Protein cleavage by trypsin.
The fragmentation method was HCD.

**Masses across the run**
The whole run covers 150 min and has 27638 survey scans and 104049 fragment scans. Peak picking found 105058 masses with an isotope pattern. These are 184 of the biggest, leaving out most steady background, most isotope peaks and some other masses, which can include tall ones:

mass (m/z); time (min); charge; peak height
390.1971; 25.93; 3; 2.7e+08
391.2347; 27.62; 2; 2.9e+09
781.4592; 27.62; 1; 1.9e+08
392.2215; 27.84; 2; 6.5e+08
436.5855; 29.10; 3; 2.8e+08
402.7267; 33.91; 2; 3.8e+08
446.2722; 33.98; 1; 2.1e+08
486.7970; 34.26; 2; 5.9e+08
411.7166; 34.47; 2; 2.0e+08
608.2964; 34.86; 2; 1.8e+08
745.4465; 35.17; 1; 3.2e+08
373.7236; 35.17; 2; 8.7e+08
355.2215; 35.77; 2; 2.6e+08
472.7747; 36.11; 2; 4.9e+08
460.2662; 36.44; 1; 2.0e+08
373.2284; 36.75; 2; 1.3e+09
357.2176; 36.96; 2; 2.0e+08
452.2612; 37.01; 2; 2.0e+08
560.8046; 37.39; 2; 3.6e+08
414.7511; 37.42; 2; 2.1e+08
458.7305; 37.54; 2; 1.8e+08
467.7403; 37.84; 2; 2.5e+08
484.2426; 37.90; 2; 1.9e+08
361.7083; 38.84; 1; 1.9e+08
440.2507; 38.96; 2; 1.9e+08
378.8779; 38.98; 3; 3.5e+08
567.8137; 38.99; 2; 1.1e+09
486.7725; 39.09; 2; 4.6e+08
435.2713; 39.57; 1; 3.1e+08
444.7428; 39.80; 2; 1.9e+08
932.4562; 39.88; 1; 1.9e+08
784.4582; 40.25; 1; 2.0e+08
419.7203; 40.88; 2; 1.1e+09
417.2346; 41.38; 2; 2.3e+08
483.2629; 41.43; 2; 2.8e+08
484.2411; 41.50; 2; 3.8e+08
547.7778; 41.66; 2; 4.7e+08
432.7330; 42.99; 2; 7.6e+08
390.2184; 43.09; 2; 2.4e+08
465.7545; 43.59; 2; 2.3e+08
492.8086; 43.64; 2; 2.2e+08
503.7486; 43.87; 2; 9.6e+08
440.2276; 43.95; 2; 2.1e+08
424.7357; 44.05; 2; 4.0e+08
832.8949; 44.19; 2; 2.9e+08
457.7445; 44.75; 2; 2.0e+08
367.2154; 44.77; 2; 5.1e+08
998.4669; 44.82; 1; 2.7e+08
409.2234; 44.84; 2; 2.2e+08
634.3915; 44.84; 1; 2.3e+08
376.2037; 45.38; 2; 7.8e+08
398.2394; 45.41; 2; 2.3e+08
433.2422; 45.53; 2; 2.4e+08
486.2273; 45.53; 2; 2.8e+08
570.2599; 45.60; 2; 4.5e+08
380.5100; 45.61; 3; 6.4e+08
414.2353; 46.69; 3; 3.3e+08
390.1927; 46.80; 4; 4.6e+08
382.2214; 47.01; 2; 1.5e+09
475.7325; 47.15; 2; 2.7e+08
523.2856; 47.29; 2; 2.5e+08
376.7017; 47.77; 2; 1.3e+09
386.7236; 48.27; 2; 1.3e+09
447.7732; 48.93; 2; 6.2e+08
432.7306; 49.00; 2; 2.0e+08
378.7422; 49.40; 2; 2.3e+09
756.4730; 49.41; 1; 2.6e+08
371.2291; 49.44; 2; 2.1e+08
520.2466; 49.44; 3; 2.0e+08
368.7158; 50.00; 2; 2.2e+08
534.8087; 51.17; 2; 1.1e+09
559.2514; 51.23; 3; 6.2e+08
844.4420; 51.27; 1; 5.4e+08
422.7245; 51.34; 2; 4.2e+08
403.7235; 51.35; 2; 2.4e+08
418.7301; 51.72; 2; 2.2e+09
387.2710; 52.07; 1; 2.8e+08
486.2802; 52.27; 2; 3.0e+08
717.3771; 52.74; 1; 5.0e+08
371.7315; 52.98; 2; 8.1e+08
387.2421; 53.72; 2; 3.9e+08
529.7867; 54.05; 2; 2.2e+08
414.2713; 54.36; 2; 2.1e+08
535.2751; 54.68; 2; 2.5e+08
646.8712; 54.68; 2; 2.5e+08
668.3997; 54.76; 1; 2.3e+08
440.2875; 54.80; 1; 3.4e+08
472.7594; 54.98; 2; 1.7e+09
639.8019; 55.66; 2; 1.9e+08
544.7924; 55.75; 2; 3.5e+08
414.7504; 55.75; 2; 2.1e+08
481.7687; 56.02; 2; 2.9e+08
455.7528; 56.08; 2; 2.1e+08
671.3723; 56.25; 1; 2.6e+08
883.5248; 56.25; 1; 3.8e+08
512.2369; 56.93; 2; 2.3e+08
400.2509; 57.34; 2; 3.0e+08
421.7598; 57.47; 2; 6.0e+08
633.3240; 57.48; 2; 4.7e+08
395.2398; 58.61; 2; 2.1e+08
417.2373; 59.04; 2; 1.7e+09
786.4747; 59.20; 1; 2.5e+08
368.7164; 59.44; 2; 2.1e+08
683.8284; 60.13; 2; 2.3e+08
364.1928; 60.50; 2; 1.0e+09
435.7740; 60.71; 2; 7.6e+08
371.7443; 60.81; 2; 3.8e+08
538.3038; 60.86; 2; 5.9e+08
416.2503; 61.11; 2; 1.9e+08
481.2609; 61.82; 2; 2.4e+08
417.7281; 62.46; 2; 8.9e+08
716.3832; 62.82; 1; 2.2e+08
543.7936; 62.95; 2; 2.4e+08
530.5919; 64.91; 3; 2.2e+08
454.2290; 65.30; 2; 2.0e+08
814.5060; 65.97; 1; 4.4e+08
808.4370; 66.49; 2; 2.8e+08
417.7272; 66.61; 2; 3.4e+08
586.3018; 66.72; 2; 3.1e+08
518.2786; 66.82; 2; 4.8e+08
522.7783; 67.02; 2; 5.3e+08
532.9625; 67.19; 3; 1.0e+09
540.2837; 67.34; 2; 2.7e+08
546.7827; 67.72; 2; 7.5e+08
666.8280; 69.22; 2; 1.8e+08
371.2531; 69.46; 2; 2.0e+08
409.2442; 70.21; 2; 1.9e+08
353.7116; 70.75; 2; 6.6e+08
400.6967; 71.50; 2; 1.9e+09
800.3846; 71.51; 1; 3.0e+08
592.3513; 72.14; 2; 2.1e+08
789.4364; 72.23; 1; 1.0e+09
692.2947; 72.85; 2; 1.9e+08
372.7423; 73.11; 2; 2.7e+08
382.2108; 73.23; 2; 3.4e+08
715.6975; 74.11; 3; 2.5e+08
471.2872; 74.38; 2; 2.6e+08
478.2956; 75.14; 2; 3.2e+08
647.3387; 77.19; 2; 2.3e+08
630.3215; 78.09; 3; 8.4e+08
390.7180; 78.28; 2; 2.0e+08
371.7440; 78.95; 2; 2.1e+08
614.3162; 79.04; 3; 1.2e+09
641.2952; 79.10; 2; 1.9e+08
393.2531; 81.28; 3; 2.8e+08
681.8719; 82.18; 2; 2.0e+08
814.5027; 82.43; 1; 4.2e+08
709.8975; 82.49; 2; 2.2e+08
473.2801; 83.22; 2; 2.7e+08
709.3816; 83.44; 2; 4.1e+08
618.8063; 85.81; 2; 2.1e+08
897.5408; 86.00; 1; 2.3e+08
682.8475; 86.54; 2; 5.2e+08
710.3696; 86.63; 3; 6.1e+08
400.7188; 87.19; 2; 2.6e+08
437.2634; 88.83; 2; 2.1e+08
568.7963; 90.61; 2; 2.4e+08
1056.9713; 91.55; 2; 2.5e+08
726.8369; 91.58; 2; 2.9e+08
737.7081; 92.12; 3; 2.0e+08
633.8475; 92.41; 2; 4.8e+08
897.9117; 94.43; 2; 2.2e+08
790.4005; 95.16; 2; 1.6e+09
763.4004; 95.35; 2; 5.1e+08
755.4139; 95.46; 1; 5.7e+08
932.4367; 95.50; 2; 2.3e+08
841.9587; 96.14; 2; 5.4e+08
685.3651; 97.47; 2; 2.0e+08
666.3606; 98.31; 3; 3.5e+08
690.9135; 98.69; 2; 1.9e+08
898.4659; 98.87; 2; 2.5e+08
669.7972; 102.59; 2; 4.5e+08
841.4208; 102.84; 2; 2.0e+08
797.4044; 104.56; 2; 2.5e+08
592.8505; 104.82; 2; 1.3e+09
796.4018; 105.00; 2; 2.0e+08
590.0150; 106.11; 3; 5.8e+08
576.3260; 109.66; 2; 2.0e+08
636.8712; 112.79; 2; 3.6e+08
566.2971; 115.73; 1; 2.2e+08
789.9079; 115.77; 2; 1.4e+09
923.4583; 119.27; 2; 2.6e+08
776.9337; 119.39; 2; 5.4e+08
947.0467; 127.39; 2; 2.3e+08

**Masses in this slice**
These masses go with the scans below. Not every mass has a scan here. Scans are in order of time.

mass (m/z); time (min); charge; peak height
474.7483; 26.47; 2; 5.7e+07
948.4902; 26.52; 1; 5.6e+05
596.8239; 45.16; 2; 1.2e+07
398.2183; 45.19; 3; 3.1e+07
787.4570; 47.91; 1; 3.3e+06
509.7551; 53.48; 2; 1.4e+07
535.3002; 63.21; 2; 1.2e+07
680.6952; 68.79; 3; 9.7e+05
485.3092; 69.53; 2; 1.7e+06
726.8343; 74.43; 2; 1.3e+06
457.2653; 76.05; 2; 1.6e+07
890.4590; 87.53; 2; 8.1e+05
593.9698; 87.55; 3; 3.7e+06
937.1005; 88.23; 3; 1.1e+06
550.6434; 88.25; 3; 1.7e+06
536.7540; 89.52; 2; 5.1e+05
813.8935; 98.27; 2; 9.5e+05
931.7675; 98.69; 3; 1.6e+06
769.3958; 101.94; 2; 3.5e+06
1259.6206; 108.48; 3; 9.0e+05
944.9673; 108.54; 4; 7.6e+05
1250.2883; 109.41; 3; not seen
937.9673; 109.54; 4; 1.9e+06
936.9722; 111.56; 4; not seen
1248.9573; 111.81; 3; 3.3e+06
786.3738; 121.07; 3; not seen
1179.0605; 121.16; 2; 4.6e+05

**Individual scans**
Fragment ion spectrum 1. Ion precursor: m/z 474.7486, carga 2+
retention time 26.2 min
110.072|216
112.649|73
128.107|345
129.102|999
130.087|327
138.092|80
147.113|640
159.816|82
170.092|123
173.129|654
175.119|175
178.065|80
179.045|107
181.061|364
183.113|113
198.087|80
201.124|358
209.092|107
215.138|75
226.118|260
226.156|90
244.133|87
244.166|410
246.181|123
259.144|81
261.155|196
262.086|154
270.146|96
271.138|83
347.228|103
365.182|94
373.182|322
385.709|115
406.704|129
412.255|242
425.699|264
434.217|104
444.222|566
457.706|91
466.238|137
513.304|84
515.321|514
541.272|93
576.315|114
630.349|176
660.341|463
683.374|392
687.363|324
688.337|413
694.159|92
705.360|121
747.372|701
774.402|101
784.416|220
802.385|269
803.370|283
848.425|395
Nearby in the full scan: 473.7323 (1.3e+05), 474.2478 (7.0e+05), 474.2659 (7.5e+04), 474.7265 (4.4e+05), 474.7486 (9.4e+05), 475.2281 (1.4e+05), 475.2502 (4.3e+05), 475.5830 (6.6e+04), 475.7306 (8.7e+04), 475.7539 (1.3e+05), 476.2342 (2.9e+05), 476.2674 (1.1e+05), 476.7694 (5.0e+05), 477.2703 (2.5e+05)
Interpretation: RTDAPFNK
Match probability: 0.98
Marked peaks:
y1-H2O	129.102
y1	147.113
b4	444.222
a6	660.341
b6	688.337
y1-NH3	130.087
b3	373.182
b7	802.385
y2	261.155
precursor-NH3(2+)	466.238
y5	576.315
b5	541.272
y2-NH3	244.133
b5(2+)	271.138

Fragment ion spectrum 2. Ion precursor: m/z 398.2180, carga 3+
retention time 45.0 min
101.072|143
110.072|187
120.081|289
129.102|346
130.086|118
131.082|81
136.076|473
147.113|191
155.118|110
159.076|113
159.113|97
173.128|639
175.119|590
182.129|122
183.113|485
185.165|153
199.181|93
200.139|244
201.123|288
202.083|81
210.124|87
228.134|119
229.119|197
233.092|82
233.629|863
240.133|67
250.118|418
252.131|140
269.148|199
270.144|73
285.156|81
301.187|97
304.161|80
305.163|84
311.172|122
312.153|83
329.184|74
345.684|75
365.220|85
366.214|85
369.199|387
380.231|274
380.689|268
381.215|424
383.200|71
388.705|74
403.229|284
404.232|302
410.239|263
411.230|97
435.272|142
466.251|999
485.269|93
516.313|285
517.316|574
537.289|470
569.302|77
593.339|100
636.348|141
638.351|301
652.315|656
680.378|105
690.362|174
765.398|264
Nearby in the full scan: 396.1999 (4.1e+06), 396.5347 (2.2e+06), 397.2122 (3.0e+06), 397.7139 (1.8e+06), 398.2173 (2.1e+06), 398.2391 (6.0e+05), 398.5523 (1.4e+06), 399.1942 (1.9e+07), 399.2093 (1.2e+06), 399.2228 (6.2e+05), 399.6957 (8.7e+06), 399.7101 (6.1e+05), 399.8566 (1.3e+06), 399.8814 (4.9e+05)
Interpretation: QVTVIDAPGHR
Match probability: 0.99
Marked peaks:
y4	466.251
y4(2+)	233.629
y6	652.315
int. VT-CO	173.128
y1	175.119
int. VT-H2O	183.113
y5	537.289
y3	369.199
b6-H2O	638.351
int. VT	201.123
y7	765.398
b4-H2O	410.239
a2	200.139
y5(2+)	269.148
int. ID	229.119
Imm-H	110.072
a1	101.072
b3-H2O	311.172
b2	228.134
a3	301.187
b2-H2O	210.124
b3-NH3	312.153
b3	329.184
y7(2+)	383.200

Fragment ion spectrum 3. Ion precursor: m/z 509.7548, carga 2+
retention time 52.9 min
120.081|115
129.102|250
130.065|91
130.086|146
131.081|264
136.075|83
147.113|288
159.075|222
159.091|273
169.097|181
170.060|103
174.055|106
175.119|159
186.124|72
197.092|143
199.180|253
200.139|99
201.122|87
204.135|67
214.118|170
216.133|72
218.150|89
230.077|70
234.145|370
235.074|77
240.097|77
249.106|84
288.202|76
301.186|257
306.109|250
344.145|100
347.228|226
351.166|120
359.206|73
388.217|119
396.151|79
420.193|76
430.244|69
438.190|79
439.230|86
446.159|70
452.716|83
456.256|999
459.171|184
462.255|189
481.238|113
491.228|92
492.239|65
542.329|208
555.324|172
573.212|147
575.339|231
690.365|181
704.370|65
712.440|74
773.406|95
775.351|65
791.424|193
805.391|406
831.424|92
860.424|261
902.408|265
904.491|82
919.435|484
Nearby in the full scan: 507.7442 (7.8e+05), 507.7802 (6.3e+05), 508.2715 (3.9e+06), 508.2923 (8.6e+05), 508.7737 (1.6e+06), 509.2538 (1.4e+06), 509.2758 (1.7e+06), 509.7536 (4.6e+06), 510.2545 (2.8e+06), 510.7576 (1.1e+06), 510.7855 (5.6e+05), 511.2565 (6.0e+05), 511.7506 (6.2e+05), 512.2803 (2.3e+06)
Interpretation: VNDDLDISK
Match probability: 0.99
Marked peaks:
y8	919.435
y7	805.391
y2	234.145
y1	147.113
y8-NH3	902.408
y1-H2O	129.102
y5	575.339
y3	347.228
y4	462.255
int. DDLD	459.171
y6	690.365
b2	214.118
y1-NH3	130.086
b2-NH3	197.092
int. DDL	344.145
a2	186.124
y2-H2O	216.133

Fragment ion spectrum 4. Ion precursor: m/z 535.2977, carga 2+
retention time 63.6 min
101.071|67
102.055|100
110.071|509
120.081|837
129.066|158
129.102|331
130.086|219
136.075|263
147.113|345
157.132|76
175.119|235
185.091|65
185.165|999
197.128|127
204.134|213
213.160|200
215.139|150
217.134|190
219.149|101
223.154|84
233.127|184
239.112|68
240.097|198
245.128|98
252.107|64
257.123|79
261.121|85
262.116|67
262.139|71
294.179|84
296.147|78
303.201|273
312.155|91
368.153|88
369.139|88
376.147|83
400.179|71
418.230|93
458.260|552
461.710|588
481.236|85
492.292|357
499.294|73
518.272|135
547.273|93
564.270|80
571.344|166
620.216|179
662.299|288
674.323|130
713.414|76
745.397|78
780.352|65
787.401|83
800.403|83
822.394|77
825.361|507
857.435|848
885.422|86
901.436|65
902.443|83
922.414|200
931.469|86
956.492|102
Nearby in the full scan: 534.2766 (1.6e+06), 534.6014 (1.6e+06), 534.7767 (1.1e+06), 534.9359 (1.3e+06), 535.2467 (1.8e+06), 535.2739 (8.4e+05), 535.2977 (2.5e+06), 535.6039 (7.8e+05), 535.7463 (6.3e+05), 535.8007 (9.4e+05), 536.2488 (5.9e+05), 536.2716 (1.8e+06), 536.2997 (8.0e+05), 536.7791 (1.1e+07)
Interpretation: LVGGGDLPVDK
Match probability: 0.99
Marked peaks:
a2	185.165
y9	857.435
y4	458.260
y1	147.113
y1-H2O	129.102
y1-NH3	130.086
b2	213.160
y5	571.344
int. PVD	312.155
b6-H2O	481.236
y2	262.139
Likely also present: FPYDEDVGK (2+, m/z 535.24): y2 204.134, b2 245.128, y3 303.201, y4 418.230, y5 547.273, y6 662.299, y7 825.361, y8 922.414

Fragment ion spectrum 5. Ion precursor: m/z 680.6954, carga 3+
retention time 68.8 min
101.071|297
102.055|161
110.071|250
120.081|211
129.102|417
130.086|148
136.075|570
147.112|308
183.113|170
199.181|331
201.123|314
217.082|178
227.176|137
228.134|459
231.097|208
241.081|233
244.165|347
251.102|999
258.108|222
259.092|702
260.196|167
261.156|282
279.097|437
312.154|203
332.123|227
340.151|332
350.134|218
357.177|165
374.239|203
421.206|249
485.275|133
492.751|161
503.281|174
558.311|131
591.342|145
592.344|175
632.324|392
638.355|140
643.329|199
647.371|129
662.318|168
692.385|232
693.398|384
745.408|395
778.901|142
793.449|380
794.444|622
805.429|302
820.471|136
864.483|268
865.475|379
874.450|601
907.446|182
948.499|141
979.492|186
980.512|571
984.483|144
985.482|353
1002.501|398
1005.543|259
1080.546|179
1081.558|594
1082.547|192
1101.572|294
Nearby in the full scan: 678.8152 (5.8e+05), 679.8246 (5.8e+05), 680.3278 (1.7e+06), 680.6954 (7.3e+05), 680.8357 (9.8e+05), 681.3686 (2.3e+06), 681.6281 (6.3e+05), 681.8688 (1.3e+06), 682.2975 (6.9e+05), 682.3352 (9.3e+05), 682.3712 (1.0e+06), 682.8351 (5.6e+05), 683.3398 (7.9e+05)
Interpretation: LLEQHYAEHVGKPFFPK
Match probability: 0.90
Marked peaks:
Imm-Y	136.075
y1-H2O	129.102
y2	244.165
a2	199.181
y1	147.112
Imm-Q	101.071
Imm-H	110.071
Imm-F	120.081
y15(2+)	907.446
Imm-E	102.055
b8(2+)	492.751
y1-NH3	130.086
b8	984.483
y13(2+)	778.901
b2	227.176
y7	820.471
Likely also present: EEVQELEELNK (2+, m/z 680.34): b2 259.092, y2 261.156, y3 374.239, y4 503.281, y5 632.324, y6 745.408, y7 874.450, y9 1101.572

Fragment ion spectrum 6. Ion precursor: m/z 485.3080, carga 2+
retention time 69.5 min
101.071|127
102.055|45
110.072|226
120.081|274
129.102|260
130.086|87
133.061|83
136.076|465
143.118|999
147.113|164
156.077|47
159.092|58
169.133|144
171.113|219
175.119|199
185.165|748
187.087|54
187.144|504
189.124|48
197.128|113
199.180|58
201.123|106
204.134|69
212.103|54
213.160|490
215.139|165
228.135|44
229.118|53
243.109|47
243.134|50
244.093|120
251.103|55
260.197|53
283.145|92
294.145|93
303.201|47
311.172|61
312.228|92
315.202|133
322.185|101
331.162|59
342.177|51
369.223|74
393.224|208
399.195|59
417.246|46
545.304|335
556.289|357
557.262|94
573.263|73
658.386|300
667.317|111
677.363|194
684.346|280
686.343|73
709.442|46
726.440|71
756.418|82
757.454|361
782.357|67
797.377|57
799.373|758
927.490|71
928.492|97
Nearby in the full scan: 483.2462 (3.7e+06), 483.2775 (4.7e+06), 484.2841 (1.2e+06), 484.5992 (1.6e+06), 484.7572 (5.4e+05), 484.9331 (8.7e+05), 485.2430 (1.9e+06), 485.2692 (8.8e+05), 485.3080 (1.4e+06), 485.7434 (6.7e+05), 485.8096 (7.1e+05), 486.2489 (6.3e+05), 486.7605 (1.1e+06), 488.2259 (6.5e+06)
Interpretation: LVVLGAGGVGK
Match probability: 0.99
Marked peaks:
a2	185.165
b2	213.160
y9	757.454
y7	545.304
y8	658.386
y1-H2O	129.102
y1	147.113
b3	312.228
y1-NH3	130.086
y2	204.134
int. GAGG	243.109
y3	303.201
y5	417.246

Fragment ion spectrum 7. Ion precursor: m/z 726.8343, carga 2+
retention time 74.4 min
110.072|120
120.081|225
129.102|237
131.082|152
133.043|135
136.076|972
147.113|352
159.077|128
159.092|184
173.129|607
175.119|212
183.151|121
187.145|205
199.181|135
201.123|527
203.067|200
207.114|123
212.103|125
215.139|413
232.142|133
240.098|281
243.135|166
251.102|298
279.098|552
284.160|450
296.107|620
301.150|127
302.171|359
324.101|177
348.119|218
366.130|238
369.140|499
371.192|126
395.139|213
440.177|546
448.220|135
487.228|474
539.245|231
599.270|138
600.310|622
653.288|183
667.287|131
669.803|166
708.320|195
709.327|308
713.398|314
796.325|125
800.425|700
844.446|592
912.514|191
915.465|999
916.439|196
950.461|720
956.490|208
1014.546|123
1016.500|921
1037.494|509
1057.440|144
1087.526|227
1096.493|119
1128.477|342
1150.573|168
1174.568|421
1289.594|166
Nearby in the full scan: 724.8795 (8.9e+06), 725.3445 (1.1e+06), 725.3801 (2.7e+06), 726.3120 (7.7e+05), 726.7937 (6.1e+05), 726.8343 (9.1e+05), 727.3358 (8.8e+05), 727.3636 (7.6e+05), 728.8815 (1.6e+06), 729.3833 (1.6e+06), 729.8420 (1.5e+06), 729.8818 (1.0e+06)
Interpretation: YDSATDSLLTN(-17.03)GGR
Match probability: 0.70
Marked peaks:
y9	915.465
Imm-Y	136.076
y10	1016.500
y8	800.425
y6	600.310
b2	279.098
y5	487.228
y12	1174.568
y7	713.398
a2	251.102
b3	366.130
y11	1087.526
b3-H2O	348.119
y1	175.119
y13	1289.594
y2	232.142

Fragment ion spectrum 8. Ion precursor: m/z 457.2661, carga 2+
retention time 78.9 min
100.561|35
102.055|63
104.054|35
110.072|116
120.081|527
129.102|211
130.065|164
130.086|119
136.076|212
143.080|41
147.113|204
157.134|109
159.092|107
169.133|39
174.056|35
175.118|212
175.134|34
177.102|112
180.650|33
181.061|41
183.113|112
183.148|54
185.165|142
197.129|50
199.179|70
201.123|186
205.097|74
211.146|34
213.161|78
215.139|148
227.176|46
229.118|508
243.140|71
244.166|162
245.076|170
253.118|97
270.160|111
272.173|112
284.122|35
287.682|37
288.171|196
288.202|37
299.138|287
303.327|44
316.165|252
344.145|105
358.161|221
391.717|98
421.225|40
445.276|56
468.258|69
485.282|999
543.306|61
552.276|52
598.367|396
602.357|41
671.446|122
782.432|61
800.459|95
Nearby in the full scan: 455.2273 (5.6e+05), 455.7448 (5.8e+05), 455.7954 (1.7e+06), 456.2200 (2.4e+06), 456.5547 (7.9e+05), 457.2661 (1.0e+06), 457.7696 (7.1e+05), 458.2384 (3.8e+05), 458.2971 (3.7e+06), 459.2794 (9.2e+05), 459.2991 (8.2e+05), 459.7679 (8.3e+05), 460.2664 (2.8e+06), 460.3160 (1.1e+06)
Interpretation: unknown

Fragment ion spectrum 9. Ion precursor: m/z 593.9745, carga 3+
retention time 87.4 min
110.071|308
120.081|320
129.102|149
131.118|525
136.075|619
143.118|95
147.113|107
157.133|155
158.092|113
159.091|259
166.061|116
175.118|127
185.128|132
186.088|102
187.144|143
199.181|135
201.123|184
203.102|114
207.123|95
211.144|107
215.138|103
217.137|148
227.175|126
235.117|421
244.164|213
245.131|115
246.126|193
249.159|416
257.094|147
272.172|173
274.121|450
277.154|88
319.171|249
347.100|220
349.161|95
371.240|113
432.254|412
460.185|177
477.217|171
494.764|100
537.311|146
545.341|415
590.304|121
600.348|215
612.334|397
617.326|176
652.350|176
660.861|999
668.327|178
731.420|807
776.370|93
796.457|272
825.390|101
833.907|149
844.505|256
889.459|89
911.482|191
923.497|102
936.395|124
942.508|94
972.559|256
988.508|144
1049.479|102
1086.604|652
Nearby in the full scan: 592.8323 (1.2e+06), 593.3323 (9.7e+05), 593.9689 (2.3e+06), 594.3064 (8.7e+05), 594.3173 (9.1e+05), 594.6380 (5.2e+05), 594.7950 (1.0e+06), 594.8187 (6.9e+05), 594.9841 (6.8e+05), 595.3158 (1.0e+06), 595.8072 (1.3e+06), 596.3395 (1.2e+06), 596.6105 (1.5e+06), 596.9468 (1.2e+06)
Interpretation: LC(+57.02)ADPHNQIWIISGR
Match probability: 0.90
Marked peaks:
y11(2+)	660.861
y6	731.420
y9	1086.604
b2	274.121
int. PH	235.117
y5	545.341
y4	432.254
y10(2+)	612.334
Imm-H	110.071
Imm-W	159.091
y7	844.505
y8	972.559
y3	319.171
int. C(+57.02)AD	347.100
a2	246.126
int. IS	201.123
b4	460.185
y11-NH3(2+)	652.350
int. PHNQ	477.217
y14(2+)	833.907
int. II-CO	199.181
y1	175.118
int. II	227.175
b8	936.395
int. PHNQI	590.304
y1-NH3	158.092
b9	1049.479
y14-NH3(2+)	825.390
int. PH-CO	207.123
int. PHN	349.161

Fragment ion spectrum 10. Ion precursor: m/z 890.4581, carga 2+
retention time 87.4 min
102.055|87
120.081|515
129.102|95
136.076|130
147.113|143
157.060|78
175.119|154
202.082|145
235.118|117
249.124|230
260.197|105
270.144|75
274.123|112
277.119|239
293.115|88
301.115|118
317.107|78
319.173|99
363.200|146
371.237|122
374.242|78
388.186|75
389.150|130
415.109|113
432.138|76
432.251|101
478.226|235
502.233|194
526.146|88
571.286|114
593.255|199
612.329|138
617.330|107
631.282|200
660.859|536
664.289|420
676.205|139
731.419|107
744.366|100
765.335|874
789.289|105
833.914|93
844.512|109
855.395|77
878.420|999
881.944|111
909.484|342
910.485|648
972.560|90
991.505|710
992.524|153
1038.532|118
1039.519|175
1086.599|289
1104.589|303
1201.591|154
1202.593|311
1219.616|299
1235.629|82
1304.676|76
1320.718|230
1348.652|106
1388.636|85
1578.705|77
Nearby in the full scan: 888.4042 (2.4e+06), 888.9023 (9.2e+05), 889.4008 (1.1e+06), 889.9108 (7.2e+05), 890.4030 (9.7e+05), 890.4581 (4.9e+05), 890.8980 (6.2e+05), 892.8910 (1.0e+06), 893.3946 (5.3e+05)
Same neutral mass as scan 9, in a different charge state and at about the same time. The peaks in common include scan 9's y4, y6, y7, y8, y9, y10(2+), y11(2+) and y14(2+).
Interpretation: LC(+57.02)ADPHNQIWIISGR
Match probability: 0.90
Marked peaks:
y11(2+)	660.859
y9	1086.599
y11	1320.718
y1	175.119
y10(2+)	612.329
b2	274.123
precursor-NH3(2+)	881.944
y7	844.512
y6	731.419
b11	1348.652
y4	432.251
y3	319.173
y14(2+)	833.914
y8	972.560

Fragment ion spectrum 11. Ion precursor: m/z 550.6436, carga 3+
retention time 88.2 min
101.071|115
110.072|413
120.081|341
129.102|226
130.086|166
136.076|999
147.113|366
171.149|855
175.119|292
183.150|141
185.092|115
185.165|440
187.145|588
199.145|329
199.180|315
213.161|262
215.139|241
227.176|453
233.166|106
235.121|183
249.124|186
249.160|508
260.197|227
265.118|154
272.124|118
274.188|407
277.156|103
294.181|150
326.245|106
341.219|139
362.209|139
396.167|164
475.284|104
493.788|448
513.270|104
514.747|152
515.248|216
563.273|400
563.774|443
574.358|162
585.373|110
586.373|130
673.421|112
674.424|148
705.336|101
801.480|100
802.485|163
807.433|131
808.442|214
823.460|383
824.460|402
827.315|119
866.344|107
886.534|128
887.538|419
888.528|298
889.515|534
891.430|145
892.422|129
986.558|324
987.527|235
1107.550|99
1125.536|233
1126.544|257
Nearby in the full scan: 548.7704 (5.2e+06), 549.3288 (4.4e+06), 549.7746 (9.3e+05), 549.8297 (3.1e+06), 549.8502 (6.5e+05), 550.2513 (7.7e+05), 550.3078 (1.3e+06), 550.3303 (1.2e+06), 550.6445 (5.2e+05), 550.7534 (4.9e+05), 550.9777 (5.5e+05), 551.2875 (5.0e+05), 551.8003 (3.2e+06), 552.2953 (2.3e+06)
Interpretation: VVLLVPHC(+57.02)EGDGILK with an M+1 precursor
Match probability: 0.99
Marked peaks:
a2	171.149
y3(2+)	187.145
y10(2+) isotope	563.774
Imm-H	110.072
y10(2+)	563.273
y1	147.113
b2	199.145
y10 isotope	1126.544
y10	1125.536
y2	260.197
y1-H2O	129.102
y9(2+) isotope	515.248
y1-NH3	130.086
y9(2+)	514.747
y8	891.430
int. VLL	326.245

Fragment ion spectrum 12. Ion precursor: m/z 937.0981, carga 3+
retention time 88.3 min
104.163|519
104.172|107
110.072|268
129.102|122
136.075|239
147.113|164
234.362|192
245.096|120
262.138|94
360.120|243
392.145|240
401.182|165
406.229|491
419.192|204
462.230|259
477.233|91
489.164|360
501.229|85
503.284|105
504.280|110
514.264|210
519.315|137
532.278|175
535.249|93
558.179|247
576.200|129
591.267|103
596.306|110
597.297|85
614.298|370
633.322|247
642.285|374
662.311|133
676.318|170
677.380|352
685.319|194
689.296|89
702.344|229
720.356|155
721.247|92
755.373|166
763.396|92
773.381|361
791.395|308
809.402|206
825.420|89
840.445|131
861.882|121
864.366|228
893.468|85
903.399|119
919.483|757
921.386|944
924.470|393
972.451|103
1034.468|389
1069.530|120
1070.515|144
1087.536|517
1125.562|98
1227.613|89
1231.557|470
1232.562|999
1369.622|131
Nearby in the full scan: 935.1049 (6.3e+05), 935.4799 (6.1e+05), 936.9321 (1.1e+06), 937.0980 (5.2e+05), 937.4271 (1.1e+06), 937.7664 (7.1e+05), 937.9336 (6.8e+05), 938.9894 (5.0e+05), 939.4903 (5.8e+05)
Interpretation: LPSTSQPNVYPM(+15.99)DESLIGSDAESNNK
Match probability: 0.90
Marked peaks:
y9	921.386
b10	1087.536
b9	924.470
y10	1034.468
int. PM(+15.99)DE	489.164
y4	462.230
int. PM(+15.99)D	360.120
Imm-Y	136.075
y8	864.366
y1	147.113
b10-NH3	1070.515
y6	662.311
y1-H2O	129.102
y16(2+)	861.882
b10-H2O	1069.530
b6-H2O	596.306
y5	591.267
b8	825.420
b6-NH3	597.297
int. PSTSQ	501.229

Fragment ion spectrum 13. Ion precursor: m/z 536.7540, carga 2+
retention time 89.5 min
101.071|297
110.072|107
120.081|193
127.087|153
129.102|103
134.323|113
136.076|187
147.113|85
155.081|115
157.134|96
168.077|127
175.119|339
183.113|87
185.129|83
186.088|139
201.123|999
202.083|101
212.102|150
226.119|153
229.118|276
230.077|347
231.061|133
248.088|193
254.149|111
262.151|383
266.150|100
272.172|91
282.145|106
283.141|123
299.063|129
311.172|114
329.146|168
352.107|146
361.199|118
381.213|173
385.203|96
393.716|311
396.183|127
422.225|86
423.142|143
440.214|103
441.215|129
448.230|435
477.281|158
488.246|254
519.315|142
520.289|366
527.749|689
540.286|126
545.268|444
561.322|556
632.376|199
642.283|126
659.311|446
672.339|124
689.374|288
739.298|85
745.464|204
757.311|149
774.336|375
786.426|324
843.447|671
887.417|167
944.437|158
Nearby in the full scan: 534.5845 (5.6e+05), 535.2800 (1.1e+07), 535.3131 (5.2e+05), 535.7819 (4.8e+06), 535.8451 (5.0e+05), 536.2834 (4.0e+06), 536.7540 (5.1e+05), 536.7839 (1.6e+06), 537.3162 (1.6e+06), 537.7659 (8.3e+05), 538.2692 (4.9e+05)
Interpretation: QGLDNGPESR
Match probability: 0.99
Marked peaks:
precursor-H2O(2+)	527.749
y6	659.311
y5	545.268
y2	262.151
y7	774.336
y1	175.119
a1	101.071
y4	488.246
y8	887.417
y9	944.437
y7-NH3	757.311
b2	186.088
b2-H2O	168.077
y6-NH3	642.283
b3-NH3	282.145

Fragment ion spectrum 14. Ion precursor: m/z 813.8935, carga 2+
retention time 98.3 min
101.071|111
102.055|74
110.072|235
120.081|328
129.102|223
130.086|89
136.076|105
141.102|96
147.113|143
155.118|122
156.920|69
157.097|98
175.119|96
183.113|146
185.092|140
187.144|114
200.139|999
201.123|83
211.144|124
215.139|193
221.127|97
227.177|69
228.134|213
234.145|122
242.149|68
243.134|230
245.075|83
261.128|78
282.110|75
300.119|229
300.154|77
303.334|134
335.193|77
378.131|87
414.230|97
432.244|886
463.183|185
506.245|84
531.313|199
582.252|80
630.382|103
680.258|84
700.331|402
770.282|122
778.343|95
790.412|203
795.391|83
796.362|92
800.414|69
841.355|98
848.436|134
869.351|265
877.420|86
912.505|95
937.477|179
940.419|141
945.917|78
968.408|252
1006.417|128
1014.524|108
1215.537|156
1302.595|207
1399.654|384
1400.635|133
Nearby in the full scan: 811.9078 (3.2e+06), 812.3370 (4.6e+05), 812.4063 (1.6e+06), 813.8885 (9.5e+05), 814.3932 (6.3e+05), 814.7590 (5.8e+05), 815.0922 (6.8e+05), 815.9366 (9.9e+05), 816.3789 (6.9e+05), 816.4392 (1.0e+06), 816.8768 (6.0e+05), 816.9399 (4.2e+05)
Interpretation: NIPSDYFC(+57.02)VVPTSK
Match probability: 0.99
Marked peaks:
a2	200.139
y4	432.244
y12(2+)	700.331
y12	1399.654
Imm-F	120.081
int. PSD	300.119
y1-H2O	129.102
b2	228.134
y11	1302.595
y7	790.412
y5	531.313
int. PSDY	463.183
y8	937.477
y1	147.113
int. PS	185.092
int. IP	211.144
int. PSDYFC(+57.02)	770.282
y2	234.145
Imm-Y	136.076
y6	630.382
int. PS-CO	157.097
y4-H2O	414.230
y1-NH3	130.086
int. FC(+57.02)VV	506.245
y3	335.193
int. PSD-H2O	282.110

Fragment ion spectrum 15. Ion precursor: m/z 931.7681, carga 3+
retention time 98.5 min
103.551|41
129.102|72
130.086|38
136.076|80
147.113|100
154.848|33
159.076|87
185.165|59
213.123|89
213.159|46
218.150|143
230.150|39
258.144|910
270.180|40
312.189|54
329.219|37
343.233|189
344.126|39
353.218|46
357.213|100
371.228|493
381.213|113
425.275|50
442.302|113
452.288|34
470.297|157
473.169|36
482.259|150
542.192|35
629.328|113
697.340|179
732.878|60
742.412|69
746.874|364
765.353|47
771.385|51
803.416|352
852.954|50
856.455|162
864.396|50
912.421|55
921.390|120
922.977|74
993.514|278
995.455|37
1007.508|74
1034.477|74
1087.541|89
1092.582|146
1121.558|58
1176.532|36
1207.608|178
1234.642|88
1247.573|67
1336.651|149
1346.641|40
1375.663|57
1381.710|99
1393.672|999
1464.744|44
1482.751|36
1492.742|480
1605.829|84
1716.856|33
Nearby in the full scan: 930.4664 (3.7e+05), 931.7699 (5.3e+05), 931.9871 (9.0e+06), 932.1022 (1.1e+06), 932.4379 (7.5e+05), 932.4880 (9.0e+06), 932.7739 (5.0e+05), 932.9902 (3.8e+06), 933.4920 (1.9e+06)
Against scan 12, the neutral mass is about 15.99 Da lighter. The peaks in common include scan 12's b10, y1, y9 and y10.
Interpretation: LPSTSQPNVYPMDESLIGSDAESNNK
Match probability: 0.60
Marked peaks:
y9	921.390
b4-H2O	381.213
y1	147.113
b10	1087.541
Imm-Y	136.076
y10	1034.477
y1-H2O	129.102
a3	270.180
y1-NH3	130.086

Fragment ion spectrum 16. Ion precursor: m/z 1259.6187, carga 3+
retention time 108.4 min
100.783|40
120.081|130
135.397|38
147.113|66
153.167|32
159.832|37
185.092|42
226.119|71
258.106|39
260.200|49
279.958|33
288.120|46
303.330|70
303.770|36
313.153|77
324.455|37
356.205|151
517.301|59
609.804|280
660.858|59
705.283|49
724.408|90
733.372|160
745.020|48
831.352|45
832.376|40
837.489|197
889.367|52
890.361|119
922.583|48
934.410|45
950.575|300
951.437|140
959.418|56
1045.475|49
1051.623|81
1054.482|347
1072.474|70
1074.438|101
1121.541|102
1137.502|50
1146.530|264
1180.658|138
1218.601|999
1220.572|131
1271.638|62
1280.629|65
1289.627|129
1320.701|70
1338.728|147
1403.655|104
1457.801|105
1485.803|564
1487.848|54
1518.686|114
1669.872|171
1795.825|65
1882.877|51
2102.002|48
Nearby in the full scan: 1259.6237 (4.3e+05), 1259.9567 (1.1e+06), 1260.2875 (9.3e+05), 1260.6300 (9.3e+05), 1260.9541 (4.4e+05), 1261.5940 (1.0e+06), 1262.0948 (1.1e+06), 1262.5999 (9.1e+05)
Interpretation: AQRPGTLIITEGTFPSPQSGGYDNAPGIW(+31.99)SEEQIK
Match probability: 0.90
Marked peaks:
y10	1218.601
b14	1485.803
y19(2+)	1054.482
b9	950.575
y10(2+)	609.804
y21(2+)	1146.530
b8	837.489
b16	1669.872
y6	733.372
b3	356.205
b13	1338.728
y7	951.437
b11	1180.658
Imm-F	120.081
y11	1289.627
y13	1518.686
a14	1457.801
y12	1403.655
y9	1121.541
b7	724.408
b10	1051.623
int. PQ	226.119
b13-H2O	1320.701
y1	147.113
y16	1795.825
y11-H2O	1271.638
y4	517.301
b13-H2O(2+)	660.858
y17	1882.877
y21-H2O(2+)	1137.502
y2	260.200
y19-H2O(2+)	1045.475
a9	922.583
int. TEG	288.120
y7-NH3	934.410
int. PS	185.092
y14-H2O(2+)	832.376
int. EQ	258.106

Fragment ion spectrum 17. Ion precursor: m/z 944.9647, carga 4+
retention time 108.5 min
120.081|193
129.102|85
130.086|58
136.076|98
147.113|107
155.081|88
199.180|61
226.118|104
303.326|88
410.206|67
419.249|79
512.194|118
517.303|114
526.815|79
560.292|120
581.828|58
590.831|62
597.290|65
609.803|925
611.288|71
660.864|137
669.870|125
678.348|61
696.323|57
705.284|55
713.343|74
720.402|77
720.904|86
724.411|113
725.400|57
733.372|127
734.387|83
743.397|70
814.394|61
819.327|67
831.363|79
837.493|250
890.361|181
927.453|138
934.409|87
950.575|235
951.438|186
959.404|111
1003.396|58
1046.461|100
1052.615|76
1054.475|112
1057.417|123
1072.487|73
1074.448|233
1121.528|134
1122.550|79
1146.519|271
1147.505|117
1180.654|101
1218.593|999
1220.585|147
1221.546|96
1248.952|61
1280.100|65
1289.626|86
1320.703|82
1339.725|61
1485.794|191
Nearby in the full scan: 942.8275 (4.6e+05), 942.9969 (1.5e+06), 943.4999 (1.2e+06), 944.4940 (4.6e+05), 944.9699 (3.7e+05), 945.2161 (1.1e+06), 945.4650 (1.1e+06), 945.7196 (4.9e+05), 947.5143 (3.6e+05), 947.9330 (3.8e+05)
Interpretation: AQRPGTLIITEGTFPSPQSGGYDNAPGIW(+31.99)SEEQIK
Match probability: 0.40
Marked peaks:
y10	1218.593
y10(2+)	609.803
y21(2+)	1146.519
b8	837.493
b9	950.575
Imm-F	120.081
b14	1485.794
y7	951.438
b13-H2O(2+)	660.864
y9	1121.528
y6	733.372
b13(2+)	669.870
y4	517.303
b7	724.411
y19(2+)	1054.475
y1	147.113
int. PQ	226.118
b11	1180.654
Imm-Y	136.076
int. PG	155.081
y7-NH3	934.409
y11	1289.626
y1-H2O	129.102
b14-H2O(2+)	734.387
b13-H2O	1320.703
b8(2+)	419.249
b14(2+)	743.397
b11(2+)	590.831
b11-H2O(2+)	581.828
y1-NH3	130.086

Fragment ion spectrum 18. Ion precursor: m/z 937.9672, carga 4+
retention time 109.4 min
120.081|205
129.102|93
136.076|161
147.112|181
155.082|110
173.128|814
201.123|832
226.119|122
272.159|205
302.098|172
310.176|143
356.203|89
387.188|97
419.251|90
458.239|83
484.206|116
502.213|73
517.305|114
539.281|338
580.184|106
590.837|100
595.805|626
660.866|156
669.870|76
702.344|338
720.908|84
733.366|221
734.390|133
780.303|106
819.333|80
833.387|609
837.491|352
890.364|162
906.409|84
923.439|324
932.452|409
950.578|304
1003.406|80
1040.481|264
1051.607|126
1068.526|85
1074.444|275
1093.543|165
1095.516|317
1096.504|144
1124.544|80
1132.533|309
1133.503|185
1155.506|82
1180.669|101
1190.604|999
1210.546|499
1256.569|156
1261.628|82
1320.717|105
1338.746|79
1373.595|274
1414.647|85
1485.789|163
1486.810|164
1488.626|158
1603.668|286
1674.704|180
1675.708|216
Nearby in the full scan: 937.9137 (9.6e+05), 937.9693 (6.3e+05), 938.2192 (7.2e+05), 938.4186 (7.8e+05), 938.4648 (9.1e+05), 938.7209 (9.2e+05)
Interpretation: AQRPGTLIITEGTFPSPQSGGYDNAPGIW(+3.99)SEEQIK
Match probability: 0.40
Marked peaks:
y10	1190.604
y10(2+)	595.805
b8	837.491
y7	923.439
y21(2+)	1132.533
b9	950.578
y19(2+)	1040.481
y6	733.366
int. GTL	272.159
Imm-F	120.081
y1	147.112
y9	1093.543
b14	1485.789
Imm-Y	136.076
b13-H2O(2+)	660.866
y23(2+)	1256.569
b14-H2O(2+)	734.390
b10	1051.607
int. PQ	226.119
y4	517.305
int. PG	155.082
b13-H2O	1320.717
b11	1180.669
b11(2+)	590.837
y1-H2O	129.102
b8(2+)	419.251
b3	356.203
y7-NH3	906.409
int. PGIW(+3.99)	458.239
y11	1261.628
b13	1338.746
b13(2+)	669.870

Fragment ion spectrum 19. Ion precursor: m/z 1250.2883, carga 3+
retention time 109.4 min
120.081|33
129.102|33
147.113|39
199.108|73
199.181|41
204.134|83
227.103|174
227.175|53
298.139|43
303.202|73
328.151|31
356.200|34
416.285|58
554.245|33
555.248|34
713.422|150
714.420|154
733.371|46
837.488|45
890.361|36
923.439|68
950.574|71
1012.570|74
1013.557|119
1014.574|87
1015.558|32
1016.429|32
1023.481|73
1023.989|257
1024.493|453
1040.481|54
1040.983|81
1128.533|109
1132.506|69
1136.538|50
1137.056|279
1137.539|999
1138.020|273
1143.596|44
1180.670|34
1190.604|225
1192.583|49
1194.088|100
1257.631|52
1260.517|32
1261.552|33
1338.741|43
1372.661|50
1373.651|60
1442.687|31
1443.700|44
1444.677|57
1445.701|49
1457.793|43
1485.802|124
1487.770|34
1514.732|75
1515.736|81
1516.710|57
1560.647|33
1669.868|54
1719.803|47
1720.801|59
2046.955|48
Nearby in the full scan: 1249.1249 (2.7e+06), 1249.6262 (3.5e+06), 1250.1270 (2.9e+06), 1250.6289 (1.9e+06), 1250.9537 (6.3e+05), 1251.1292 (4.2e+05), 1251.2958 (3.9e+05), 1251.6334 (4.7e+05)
Interpretation: AQRPGTLIITEGTFPSPQSGGYDNAPGIW(+3.99)SEEQIK
Match probability: 0.40
Marked peaks:
y10	1190.604
b14	1485.802
y19(2+) isotope	1040.983
b9	950.574
y21(2+)	1132.506
y7	923.439
b16	1669.868
y19(2+)	1040.481
y6	733.371
b8	837.488
b13	1338.741
y1	147.113
b3	356.200
b11	1180.670
y1-H2O	129.102
Imm-F	120.081

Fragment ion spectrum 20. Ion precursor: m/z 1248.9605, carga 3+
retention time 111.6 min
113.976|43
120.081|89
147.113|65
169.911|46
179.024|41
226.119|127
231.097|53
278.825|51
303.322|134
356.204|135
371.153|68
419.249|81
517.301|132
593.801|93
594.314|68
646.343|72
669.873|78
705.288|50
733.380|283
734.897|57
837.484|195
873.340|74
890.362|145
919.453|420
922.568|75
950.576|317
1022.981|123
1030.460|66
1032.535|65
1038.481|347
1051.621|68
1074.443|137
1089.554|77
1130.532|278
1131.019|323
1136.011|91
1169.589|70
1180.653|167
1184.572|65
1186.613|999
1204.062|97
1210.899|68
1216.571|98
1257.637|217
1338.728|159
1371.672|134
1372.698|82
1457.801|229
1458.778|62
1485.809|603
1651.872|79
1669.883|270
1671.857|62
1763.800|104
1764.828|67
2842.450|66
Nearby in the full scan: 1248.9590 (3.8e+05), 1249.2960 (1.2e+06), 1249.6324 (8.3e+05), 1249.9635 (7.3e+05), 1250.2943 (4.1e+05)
Against scan 16, the neutral mass is about 31.97 Da lighter. The peaks in common include that scan's b10, b11, b13, b14, b16, y1, y4 and y6. Moved by the same mass: that scan's y7 to 919.453, y9 to 1089.554, y10 to 1186.613, y11 to 1257.637, y12 to 1371.672.
Interpretation: AQRPGTLIITEGTFPSPQSGGYDNAPGIWSEEQIK
Match probability: 0.99
Marked peaks:
y10	1186.613
b14	1485.809
y7	919.453
y19(2+)	1038.481
b9	950.576
y6	733.380
y21(2+)	1130.532
b16	1669.883
a14	1457.801
y11	1257.637
b8	837.484
b11	1180.653
b13	1338.728
b3	356.204
y12	1371.672
y4	517.301
int. PQ	226.119
y16	1763.800
y22(2+)	1204.062
y10(2+)	593.801
Imm-F	120.081
b8(2+)	419.249
b16-H2O	1651.872
b13(2+)	669.873
y9	1089.554
y5	646.343
y10-NH3	1169.589
b10	1051.621
y8	1032.535
y1	147.113
b14-NH3(2+)	734.897
int. TE	231.097

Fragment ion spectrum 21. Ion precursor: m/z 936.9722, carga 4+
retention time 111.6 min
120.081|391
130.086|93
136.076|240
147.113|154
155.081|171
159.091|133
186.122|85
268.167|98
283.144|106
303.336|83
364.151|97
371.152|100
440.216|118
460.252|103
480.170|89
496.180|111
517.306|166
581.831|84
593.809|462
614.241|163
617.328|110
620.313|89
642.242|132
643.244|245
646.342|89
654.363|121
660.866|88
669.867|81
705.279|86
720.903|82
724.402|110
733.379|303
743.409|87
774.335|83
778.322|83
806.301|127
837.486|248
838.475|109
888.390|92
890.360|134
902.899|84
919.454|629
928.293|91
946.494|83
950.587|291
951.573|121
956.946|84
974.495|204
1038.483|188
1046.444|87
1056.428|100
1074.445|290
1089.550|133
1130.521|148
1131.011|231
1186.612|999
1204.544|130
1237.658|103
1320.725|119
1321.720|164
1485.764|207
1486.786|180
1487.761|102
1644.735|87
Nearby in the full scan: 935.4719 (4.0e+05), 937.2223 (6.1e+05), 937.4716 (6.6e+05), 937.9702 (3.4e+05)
The same neutral mass as scan 20, in a different charge state and at about the same time. The peaks in common include that scan's y5, y6, y7, y9, y10, y10(2+), y19(2+) and y21(2+).
Interpretation: AQRPGTLIITEGTFPSPQSGGYDNAPGIWSEEQIK
Match probability: 0.90
Marked peaks:
y10	1186.612
y7	919.454
y10(2+)	593.809
Imm-F	120.081
y6	733.379
b9	950.587
b8	837.486
Imm-Y	136.076
y19(2+)	1038.483
int. PG	155.081
y4	517.306
b13-NH3	1321.720
y1	147.113
y21(2+)	1130.521
y9	1089.550
Imm-W	159.091
b13-H2O	1320.725
b7	724.402
int. PGI	268.167
y1-NH3	130.086
y11-H2O(2+)	620.313
y5	646.342
b13-H2O(2+)	660.866
b14(2+)	743.409
b11-H2O(2+)	581.831
b13(2+)	669.867

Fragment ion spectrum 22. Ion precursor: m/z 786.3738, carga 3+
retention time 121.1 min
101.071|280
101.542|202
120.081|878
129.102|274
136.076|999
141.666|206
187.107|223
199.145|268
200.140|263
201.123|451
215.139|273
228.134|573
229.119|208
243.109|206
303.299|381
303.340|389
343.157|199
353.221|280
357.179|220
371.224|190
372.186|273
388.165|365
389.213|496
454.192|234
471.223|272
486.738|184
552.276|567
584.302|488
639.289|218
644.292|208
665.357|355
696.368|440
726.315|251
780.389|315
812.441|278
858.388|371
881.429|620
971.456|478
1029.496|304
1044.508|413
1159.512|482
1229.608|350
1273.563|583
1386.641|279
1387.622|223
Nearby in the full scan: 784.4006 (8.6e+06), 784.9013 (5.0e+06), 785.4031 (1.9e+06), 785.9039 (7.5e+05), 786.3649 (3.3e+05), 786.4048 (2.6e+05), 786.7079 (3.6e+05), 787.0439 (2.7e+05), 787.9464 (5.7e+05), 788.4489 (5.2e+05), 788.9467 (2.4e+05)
Interpretation: VEQNIC(+57.02)NLLNDYTDLYNQK
Match probability: 0.99
Marked peaks:
Imm-Y	136.076
y7	881.429
y10	1273.563
int. NI	228.134
y4	552.276
y3	389.213
b5	584.302
y9	1159.512
b8	971.456
a2	201.123
y8	1044.508
b7	858.388
int. NIC(+57.02)	388.165
y5	665.357
y6	780.389
Imm-Q	101.071
y11	1386.641
y1-H2O	129.102
y3-NH3	372.186
b4	471.223
int. NI-CO	200.140
b6-H2O	726.315
b4-NH3	454.192
b3	357.179
b2	229.119
int. QN	243.109

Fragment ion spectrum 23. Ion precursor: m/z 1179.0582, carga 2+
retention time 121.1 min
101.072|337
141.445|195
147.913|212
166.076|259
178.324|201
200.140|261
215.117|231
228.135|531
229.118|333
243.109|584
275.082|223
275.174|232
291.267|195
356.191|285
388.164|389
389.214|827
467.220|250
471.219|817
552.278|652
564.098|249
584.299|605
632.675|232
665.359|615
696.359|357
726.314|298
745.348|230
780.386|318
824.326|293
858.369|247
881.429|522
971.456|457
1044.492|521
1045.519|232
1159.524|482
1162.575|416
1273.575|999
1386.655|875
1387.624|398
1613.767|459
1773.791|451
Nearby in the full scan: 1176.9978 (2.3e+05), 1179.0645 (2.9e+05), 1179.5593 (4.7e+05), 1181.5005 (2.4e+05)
The same neutral mass as scan 22, at another charge and at about the same time. Recurring here: scan 22's y4, y5, y6, y7, y8, y9, y10 and y11.
Interpretation: VEQNIC(+57.02)NLLNDYTDLYNQK
Match probability: 0.99
Marked peaks:
y10	1273.575
y11	1386.655
y3	389.214
b4	471.219
y4	552.278
y5	665.359
b5	584.299
int. QN	243.109
int. NI	228.135
y7	881.429
y8	1044.492
y9	1159.524
y13	1613.767
b8	971.456
y14	1773.791
int. NIC(+57.02)	388.164
Imm-Q	101.072
b2	229.118
y6	780.386
b6-H2O	726.314
int. QNI	356.191
int. NI-CO	200.140
b7	858.369
y2	275.174
int. C(+57.02)N	275.082

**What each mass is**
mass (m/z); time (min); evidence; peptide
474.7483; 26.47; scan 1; RTDAPFNK
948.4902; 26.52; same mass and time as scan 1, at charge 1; RTDAPFNK
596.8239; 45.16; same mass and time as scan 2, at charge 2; QVTVIDAPGHR
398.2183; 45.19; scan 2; QVTVIDAPGHR
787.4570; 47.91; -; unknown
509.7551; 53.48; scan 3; VNDDLDISK
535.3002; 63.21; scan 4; LVGGGDLPVDK
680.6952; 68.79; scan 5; LLEQHYAEHVGKPFFPK
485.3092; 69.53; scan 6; LVVLGAGGVGK
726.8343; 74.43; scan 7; YDSATDSLLTN(-17.03)GGR (uncertain)
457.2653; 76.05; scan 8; unknown
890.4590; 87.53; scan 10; LC(+57.02)ADPHNQIWIISGR
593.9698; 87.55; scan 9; LC(+57.02)ADPHNQIWIISGR
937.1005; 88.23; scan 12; LPSTSQPNVYPM(+15.99)DESLIGSDAESNNK
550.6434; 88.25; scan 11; VVLLVPHC(+57.02)EGDGILK with an M+1 precursor
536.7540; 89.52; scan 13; QGLDNGPESR
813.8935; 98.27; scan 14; NIPSDYFC(+57.02)VVPTSK
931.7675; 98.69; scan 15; LPSTSQPNVYPMDESLIGSDAESNNK (uncertain)
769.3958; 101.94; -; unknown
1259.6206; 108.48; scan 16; AQRPGTLIITEGTFPSPQSGGYDNAPGIW(+31.99)SEEQIK
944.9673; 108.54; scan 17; AQRPGTLIITEGTFPSPQSGGYDNAPGIW(+31.99)SEEQIK (only a guess)
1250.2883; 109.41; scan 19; AQRPGTLIITEGTFPSPQSGGYDNAPGIW(+3.99)SEEQIK (only a guess)
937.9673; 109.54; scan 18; AQRPGTLIITEGTFPSPQSGGYDNAPGIW(+3.99)SEEQIK (only a guess)
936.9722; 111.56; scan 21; AQRPGTLIITEGTFPSPQSGGYDNAPGIWSEEQIK
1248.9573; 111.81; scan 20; AQRPGTLIITEGTFPSPQSGGYDNAPGIWSEEQIK
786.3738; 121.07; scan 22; VEQNIC(+57.02)NLLNDYTDLYNQK
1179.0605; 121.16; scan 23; VEQNIC(+57.02)NLLNDYTDLYNQK